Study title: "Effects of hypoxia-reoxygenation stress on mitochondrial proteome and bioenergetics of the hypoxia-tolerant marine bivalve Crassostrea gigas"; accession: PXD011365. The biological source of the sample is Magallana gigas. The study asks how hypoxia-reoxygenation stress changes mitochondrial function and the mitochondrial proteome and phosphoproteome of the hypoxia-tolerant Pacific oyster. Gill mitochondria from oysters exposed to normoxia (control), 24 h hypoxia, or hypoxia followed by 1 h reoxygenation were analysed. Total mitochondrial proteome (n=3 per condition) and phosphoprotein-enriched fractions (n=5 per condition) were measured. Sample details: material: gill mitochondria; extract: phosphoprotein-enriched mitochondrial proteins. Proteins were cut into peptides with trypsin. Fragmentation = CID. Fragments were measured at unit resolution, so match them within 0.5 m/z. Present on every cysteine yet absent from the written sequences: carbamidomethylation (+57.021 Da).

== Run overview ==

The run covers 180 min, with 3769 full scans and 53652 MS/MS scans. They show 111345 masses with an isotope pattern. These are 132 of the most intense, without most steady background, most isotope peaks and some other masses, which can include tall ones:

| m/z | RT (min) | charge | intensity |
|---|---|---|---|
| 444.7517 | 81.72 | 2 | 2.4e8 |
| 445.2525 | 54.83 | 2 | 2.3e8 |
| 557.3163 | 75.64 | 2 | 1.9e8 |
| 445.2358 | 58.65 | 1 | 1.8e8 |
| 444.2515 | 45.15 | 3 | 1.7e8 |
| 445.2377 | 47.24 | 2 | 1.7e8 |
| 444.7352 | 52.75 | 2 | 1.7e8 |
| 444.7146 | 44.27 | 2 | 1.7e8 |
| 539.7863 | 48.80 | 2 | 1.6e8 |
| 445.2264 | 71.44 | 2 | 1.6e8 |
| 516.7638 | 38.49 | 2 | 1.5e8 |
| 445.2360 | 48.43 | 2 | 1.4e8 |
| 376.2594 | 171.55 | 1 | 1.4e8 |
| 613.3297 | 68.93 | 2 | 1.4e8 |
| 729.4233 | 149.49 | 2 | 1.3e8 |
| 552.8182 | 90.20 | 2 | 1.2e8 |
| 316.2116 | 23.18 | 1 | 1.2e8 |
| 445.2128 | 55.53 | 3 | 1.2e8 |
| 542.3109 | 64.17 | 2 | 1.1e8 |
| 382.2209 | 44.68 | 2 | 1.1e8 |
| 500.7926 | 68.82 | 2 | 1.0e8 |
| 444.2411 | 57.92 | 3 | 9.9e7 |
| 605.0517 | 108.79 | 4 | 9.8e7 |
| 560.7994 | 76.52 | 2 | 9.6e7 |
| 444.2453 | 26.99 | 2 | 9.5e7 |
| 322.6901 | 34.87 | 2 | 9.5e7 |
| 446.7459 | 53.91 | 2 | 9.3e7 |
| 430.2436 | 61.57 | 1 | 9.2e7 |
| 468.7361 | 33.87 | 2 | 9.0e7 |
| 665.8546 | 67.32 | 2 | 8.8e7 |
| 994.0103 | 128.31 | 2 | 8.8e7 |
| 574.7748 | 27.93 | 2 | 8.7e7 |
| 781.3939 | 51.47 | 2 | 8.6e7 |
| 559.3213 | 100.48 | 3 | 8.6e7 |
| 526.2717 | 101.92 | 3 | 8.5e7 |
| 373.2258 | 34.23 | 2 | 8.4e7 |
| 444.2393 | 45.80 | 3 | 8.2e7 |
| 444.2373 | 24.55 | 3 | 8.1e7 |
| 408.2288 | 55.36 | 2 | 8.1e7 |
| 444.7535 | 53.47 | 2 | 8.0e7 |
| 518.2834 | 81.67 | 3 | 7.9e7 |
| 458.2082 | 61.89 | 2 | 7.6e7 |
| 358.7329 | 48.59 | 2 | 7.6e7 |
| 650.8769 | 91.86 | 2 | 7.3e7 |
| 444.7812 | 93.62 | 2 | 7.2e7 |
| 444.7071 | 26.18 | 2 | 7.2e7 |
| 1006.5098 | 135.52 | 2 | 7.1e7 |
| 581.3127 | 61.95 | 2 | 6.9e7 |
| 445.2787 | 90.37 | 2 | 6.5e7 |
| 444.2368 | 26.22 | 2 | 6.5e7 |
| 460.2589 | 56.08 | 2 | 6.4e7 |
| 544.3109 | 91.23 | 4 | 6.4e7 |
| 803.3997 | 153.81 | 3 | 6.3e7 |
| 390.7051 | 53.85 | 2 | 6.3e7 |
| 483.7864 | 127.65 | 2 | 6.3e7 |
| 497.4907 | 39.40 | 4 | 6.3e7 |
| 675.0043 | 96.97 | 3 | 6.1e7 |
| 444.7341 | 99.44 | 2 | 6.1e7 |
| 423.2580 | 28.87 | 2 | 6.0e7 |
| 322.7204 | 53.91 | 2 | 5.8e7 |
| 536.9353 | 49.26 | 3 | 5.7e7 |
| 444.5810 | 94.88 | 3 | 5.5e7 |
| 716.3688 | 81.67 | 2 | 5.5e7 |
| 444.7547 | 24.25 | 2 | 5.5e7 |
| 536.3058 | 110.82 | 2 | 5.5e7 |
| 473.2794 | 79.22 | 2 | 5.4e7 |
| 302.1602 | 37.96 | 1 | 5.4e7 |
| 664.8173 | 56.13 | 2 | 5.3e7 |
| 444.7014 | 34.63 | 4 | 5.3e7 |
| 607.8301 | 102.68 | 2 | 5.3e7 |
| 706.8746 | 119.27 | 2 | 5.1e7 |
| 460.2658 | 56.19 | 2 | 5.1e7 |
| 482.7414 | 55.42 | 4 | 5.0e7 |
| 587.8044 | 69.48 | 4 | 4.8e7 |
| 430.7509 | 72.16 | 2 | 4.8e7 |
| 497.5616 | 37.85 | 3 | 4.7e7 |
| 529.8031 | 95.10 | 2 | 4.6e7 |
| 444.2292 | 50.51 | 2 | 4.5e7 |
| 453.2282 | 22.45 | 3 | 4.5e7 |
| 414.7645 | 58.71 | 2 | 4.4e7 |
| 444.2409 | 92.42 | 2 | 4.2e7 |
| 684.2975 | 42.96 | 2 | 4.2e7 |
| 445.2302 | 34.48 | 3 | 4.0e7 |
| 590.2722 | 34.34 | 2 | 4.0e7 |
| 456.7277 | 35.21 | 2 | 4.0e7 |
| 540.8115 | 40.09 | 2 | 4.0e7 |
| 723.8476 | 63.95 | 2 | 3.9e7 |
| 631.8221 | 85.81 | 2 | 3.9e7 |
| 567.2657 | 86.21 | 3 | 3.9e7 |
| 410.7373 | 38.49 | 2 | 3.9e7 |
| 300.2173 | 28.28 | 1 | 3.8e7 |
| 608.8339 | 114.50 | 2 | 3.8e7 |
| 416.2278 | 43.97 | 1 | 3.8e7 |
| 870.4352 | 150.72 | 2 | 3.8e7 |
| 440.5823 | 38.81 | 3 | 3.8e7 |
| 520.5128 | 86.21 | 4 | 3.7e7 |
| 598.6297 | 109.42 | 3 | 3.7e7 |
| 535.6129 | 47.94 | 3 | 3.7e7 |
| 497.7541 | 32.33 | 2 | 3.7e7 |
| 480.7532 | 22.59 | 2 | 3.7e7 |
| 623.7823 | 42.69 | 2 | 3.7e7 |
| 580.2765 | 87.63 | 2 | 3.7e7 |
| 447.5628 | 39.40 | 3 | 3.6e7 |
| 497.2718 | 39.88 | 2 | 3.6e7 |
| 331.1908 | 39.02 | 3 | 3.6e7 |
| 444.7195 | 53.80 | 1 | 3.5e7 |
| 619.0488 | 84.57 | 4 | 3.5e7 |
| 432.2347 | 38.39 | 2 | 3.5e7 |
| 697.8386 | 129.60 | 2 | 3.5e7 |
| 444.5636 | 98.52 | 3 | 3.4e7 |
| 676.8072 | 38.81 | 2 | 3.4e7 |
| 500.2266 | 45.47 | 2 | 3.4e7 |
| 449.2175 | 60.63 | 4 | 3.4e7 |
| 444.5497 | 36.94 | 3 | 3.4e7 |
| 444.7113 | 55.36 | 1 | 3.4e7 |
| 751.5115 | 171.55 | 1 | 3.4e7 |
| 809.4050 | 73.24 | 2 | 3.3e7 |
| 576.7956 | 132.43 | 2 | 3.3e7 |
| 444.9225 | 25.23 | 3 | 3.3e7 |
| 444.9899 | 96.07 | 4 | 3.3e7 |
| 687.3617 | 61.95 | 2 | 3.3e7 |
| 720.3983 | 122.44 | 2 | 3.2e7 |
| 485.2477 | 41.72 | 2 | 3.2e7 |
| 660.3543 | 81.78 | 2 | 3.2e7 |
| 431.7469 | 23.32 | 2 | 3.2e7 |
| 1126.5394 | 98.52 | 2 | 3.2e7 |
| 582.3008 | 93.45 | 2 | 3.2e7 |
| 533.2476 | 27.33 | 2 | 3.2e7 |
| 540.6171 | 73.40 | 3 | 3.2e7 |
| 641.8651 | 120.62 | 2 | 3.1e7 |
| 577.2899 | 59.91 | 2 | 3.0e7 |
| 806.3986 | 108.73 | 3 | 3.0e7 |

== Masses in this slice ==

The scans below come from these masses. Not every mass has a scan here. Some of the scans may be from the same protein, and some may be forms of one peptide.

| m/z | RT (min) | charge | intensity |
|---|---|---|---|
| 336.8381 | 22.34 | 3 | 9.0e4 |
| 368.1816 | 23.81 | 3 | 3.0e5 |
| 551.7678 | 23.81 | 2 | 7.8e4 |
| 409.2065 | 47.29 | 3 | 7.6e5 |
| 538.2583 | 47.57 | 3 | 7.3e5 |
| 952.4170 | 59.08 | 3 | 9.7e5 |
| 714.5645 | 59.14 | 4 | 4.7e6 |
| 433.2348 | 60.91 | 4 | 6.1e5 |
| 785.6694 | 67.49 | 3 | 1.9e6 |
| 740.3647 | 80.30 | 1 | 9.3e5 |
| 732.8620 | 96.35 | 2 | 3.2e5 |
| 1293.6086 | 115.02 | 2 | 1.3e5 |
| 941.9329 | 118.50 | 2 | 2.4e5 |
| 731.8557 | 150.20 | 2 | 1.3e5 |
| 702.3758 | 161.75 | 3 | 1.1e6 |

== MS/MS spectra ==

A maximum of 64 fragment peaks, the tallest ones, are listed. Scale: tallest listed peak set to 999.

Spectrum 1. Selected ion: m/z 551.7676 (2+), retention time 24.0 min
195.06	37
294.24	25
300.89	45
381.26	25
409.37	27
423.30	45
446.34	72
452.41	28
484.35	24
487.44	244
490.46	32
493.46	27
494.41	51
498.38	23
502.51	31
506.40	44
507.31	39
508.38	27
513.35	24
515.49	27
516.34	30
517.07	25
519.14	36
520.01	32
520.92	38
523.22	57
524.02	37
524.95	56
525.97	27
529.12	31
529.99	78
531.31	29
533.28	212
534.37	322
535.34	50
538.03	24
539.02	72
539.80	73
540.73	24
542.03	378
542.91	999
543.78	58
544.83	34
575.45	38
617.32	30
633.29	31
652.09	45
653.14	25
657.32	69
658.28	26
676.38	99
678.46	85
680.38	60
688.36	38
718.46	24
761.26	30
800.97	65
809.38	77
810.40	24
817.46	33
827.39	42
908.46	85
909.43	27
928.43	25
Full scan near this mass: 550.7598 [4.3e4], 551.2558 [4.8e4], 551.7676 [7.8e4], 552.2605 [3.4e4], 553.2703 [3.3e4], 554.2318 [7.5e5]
Explained peaks: b2 (195.06), b3 (294.24), b6-H2O (533.28), prec-H2O++ (542.91), b8 (827.39), y8 (908.46), y8 isotope (909.43), b9 (928.43)
Peptide matches:
1) GHVEGAEFTR [99%]

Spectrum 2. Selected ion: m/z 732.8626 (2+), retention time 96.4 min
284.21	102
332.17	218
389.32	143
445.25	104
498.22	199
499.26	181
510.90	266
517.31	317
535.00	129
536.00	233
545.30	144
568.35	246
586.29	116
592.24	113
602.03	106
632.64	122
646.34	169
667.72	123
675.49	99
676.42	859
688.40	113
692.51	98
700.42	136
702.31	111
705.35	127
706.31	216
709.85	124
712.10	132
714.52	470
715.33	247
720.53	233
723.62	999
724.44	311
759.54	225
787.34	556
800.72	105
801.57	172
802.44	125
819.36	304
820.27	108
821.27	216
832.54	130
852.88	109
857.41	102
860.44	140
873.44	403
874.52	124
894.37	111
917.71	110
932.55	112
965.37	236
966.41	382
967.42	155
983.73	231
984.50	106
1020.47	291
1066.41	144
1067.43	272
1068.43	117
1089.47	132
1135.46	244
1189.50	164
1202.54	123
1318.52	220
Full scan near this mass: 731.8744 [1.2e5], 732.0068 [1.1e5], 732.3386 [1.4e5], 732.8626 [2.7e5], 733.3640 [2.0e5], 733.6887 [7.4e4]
Explained peaks: y3 (389.32), b4 (445.25), y8++ (510.90), y4 (517.31), y9++ (568.35), b5 (592.24), y5 (646.34), y11++ (676.42), b6 (706.31), prec-H2O++ (723.62), y6 (759.54), b7 (819.36), b7 isotope (820.27), y7 (873.44), y7 isotope (874.52), y8 (1020.47), y9 (1135.46), b10 (1189.50), b11 (1318.52)
Peptide matches:
1) (+42.01)-ASEDFNLEKLEK [99%]

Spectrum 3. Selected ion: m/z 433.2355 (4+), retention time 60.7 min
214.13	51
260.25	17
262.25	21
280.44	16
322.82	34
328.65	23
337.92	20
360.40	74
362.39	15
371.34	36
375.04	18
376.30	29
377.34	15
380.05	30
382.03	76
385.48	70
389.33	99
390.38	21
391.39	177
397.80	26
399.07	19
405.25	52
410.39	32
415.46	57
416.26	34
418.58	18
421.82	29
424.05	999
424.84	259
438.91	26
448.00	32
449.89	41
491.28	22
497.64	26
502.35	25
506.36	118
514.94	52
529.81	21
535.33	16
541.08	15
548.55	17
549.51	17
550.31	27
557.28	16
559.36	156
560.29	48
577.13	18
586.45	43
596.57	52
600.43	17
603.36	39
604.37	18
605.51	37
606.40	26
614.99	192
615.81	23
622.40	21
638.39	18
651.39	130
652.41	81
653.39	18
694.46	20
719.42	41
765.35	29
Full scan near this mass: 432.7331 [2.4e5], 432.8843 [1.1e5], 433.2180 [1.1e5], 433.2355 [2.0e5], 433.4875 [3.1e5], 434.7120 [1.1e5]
Explained peaks: y3 (389.33), y3 isotope (390.38), b7-H2O++ or b10+++ (391.39), y4 (502.35), b9++ (506.36), y5 (559.36), y5 isotope (560.29), b11++ (614.99), y11++ (622.40), y6 (719.42)
Peptide matches:
1) NTDRKPSVLCGIELK [99%]

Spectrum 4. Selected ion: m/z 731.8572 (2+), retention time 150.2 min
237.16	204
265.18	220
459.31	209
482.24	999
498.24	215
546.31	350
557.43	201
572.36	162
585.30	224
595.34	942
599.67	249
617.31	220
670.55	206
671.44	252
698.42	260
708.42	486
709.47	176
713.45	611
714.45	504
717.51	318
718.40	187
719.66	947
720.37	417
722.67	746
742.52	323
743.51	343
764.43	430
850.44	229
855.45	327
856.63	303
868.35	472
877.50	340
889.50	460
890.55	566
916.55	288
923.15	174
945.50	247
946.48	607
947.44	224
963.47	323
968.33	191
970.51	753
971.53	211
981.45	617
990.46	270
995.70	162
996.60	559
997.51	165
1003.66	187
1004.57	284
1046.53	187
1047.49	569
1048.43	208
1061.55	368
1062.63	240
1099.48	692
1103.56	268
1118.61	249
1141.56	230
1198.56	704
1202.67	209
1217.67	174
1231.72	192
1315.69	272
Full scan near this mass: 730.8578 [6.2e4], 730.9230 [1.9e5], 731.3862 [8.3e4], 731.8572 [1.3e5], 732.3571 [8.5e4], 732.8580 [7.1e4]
Explained peaks: a2 (237.16), b2 (265.18), y3 (482.24), y4 (595.34), y5 (708.42), y5 isotope (709.47), prec-H2O++ (722.67), b7-H2O (850.44), y6 (855.45), b7 (868.35), b8-H2O (963.47), y7 (970.51), y7 isotope (971.53), b8 (981.45), y8 (1099.48), b9 (1141.56), y9 (1198.56)
Peptide matches:
1) TYVEDFLLCFR [99%]

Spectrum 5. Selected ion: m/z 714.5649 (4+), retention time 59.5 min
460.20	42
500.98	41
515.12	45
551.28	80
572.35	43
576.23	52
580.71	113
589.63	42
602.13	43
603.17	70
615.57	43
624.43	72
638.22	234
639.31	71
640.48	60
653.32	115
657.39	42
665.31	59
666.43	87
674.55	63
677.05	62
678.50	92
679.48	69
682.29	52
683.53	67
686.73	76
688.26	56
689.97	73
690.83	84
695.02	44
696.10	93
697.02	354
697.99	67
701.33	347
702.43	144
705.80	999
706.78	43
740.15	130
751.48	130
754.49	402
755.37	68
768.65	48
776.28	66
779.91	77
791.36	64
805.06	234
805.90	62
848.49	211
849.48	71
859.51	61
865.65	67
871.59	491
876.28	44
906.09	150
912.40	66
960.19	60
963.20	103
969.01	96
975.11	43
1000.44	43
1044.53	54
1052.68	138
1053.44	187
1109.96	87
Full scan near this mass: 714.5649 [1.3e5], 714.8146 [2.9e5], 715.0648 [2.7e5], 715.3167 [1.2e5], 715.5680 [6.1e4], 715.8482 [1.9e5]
Explained peaks: y4 (551.28), b5 (572.35), b10++ (580.71), y5 (638.22), y5 isotope (639.31), y11++ (653.32), y12++ (697.02), b6 (701.33), b6 isotope (702.43), b20+++ (740.15), y6 (751.48), y13++ (754.49), y14++ (805.06), y15++ (848.49), y23+++ (871.59), y16++ (906.09), b8-H2O (912.40), b17++ (969.01), b20++ (1109.96)
Peptide matches:
1) NEEKAENDDDSTDSTREPAISNFDR [90%]

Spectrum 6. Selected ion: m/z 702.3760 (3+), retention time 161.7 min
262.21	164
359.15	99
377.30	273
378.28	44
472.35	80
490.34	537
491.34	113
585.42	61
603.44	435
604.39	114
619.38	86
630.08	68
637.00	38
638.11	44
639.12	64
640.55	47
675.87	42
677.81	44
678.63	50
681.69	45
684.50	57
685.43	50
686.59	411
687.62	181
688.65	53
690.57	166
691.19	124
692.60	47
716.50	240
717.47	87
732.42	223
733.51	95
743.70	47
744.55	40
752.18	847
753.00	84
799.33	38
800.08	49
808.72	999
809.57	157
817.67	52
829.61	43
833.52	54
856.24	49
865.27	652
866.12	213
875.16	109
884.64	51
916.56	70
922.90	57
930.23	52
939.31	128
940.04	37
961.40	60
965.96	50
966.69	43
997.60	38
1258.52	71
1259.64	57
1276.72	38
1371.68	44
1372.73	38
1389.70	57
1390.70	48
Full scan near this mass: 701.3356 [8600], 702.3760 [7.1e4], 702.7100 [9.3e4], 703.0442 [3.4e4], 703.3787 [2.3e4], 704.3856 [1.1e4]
Explained peaks: y2 (262.21), y3-H2O or y6++ (359.15), y3 (377.30), y3 isotope (378.28), y4 (490.34), y4 isotope (491.34), y5-H2O (585.42), y5 (603.44), y5 isotope (604.39), b5 (619.38), y11++ (637.00), b11++ (639.12), b12-H2O++ (686.59), y6 (716.50), y6 isotope (717.47), b6 (732.42), b6 isotope (733.51), b13++ (752.18), b14++ (808.72), y14++ (817.67), y7 (829.61), b7 (833.52), b15++ (865.27), y15++ (875.16), y8 (916.56), y16++ (939.31), b8 (961.40), b11 (1276.72), b12 (1389.70), b12 isotope (1390.70)
Peptide matches:
1) DLQDFLTQDLSLILLDSR [99%]

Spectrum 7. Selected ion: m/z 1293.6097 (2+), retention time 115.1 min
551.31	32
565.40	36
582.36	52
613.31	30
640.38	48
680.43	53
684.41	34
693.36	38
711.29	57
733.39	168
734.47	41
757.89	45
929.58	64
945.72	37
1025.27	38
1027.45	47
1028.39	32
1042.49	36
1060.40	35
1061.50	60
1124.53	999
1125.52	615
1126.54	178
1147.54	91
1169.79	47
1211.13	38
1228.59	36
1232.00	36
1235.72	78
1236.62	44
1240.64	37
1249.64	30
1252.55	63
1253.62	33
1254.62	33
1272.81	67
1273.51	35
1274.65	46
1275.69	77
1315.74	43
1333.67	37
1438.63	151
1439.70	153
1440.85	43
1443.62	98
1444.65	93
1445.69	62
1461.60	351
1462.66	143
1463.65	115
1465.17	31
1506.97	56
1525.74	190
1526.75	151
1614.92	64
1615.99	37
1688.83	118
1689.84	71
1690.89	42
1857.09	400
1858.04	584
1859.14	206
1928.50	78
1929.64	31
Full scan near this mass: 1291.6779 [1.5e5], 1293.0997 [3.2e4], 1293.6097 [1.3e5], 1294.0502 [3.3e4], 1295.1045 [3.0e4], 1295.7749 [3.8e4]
Explained peaks: -
Peptide matches: no peptide assigned

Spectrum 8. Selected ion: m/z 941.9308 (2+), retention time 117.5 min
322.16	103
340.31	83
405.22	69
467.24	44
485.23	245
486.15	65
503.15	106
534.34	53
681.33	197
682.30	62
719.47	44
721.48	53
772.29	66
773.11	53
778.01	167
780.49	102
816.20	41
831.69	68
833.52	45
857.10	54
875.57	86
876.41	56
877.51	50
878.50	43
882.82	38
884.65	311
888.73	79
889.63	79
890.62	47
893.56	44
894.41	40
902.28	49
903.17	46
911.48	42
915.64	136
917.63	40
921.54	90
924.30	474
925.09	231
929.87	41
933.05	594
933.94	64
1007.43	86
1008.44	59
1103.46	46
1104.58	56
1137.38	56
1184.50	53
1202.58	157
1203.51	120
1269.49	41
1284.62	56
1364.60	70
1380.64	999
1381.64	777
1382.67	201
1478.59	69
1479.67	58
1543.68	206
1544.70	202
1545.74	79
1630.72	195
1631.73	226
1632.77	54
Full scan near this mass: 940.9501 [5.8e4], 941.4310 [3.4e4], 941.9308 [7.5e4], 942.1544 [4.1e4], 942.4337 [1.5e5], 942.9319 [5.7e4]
Explained peaks: b3-H2O (322.16), y5 (405.22), b4-H2O (485.23), b4 (503.15), y6 (534.34), y7 (681.33), y7 isotope (682.30), y14++ (772.29), y8 (780.49), y16-H2O++ or y9-H2O (875.57), y16++ (884.65), y9 (893.56), prec-H2O++ (933.05), y10 (1007.43), y10 isotope (1008.44), b9 (1103.46), b10-H2O (1184.50), b10 (1202.58), b10 isotope (1203.51), y13 (1380.64), y13 isotope (1381.64), b12 (1478.59), b12 isotope (1479.67), y14 (1543.68), y14 isotope (1544.70), y15 (1630.72), b15-H2O (1631.73)
Peptide matches:
1) DHSYPFENLVFEGGGSK [99%]

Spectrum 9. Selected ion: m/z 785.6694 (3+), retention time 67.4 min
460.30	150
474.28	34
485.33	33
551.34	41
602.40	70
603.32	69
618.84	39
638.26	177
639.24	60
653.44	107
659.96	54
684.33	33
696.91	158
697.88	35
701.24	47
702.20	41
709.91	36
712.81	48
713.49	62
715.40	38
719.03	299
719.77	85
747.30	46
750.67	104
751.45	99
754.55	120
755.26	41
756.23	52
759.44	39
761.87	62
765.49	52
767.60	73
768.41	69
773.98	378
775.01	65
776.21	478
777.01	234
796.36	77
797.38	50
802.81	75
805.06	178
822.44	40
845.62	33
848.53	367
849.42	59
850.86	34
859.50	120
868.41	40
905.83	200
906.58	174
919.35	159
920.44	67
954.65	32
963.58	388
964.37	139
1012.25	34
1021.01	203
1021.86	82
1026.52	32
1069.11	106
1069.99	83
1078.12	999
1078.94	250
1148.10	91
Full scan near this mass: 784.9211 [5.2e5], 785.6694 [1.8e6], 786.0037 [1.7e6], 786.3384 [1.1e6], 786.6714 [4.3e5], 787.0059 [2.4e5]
Against scan 5, the neutral mass is about 500.24 Da lighter. Recurring here: that scan's y4, y5, y11++, y12++, y13++, y14++ and y16++. Moved by the same mass, divided by the ion's charge: scan 5's b17++ to 719.03 (b13++ here), b20++ to 859.50 (b16++ here).
Explained peaks: y8++ (460.30), y4 (551.34), y5 (638.26), y5 isotope (639.24), y11++ (653.44), y12++ (696.91), b13++ (719.03), b7 (747.30), y13++ (754.55), b14++ (767.60), y14++ (805.06), y7 (822.44), y15++ or b8 (848.53), b16++ (859.50), y16++ (905.83), y8 (919.35), y8 isotope (920.44), y17++ or b9 (963.58), y18++ (1021.01), y19-H2O++ (1069.11), y19++ (1078.12)
Peptide matches:
1) AENDDDSTDSTREPAISNFDR [99%]

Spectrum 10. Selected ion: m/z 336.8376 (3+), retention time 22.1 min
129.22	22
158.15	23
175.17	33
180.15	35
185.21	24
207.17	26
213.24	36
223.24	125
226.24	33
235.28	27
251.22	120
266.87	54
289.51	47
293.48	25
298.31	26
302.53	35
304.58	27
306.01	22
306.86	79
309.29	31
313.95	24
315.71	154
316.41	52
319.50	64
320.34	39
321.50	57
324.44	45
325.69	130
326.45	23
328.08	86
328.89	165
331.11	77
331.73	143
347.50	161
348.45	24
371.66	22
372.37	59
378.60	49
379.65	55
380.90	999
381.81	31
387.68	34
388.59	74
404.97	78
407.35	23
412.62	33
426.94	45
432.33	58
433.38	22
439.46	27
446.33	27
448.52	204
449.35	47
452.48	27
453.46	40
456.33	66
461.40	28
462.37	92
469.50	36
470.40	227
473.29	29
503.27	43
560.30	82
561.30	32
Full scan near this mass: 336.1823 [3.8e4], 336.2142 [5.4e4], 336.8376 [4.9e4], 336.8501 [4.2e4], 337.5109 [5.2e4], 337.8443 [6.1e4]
Explained peaks: -
Peptide matches: unidentified

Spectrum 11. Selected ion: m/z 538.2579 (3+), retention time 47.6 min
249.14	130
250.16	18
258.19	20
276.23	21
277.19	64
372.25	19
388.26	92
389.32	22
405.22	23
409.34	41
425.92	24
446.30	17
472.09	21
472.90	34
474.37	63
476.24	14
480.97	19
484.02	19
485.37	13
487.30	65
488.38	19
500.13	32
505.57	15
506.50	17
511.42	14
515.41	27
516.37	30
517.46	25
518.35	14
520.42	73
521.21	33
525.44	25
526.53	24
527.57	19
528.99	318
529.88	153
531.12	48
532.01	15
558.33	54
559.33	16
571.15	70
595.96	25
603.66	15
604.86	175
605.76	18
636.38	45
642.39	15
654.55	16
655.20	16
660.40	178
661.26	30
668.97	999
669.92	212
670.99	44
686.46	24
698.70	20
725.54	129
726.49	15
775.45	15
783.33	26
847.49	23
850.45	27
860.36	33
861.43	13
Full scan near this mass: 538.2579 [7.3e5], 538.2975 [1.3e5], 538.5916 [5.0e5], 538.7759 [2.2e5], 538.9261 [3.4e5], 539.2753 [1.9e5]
Explained peaks: a2 (249.14), y2-H2O (258.19), y2 (276.23), b2 (277.19), b3-NH3 or y3-NH3 (388.26), y9++ or b9++ (604.86), y10++ (668.97), y11++ (725.54)
Peptide matches:
1) YLQEQFERNEEK [98%]

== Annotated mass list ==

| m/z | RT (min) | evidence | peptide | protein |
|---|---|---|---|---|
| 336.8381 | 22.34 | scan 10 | unknown | - |
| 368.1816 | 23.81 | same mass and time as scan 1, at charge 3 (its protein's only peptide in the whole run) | GHVEGAEFTR | ABC transporter domain-containing protein (A0A8W8HWB8) (rests on one peptide) |
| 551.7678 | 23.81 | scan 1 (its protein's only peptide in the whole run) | GHVEGAEFTR | ABC transporter domain-containing protein (A0A8W8HWB8) (rests on one peptide) |
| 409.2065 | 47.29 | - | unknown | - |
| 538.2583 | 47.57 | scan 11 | YLQEQFERNEEK | Uncharacterized protein (K1S6T2) |
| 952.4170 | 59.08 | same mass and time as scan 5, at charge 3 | NEEKAENDDDSTDSTREPAISNFDR | Uncharacterized protein (K1S6T2) |
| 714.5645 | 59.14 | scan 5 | NEEKAENDDDSTDSTREPAISNFDR | Uncharacterized protein (K1S6T2) |
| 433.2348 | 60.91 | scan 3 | NTDRKPSVLCGIELK | Uncharacterized protein (K1S6T2) |
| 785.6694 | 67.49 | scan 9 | AENDDDSTDSTREPAISNFDR | Uncharacterized protein (K1S6T2) |
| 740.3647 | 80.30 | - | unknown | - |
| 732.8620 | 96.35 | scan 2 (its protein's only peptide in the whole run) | (+42.01)-ASEDFNLEKLEK | GLTP domain-containing protein (K1R0U1) (rests on one peptide) |
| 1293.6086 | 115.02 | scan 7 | unknown | - |
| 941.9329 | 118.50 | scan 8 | DHSYPFENLVFEGGGSK | Uncharacterized protein (K1S6T2) |
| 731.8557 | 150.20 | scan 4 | TYVEDFLLCFR | Rap guanine nucleotide exchange factor 2 (A0A8W8MXJ8) |
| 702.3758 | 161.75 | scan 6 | DLQDFLTQDLSLILLDSR | Uncharacterized protein (K1S6T2) |

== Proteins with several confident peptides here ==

- Scans 3, 5, 6, 8, 9 and 11: 6 peptides of Uncharacterized protein (CGI_10012933, K1S6T2, Magallana gigas). These scans cover residues 28-75, 83-99 and 143-160 of its 205 residues.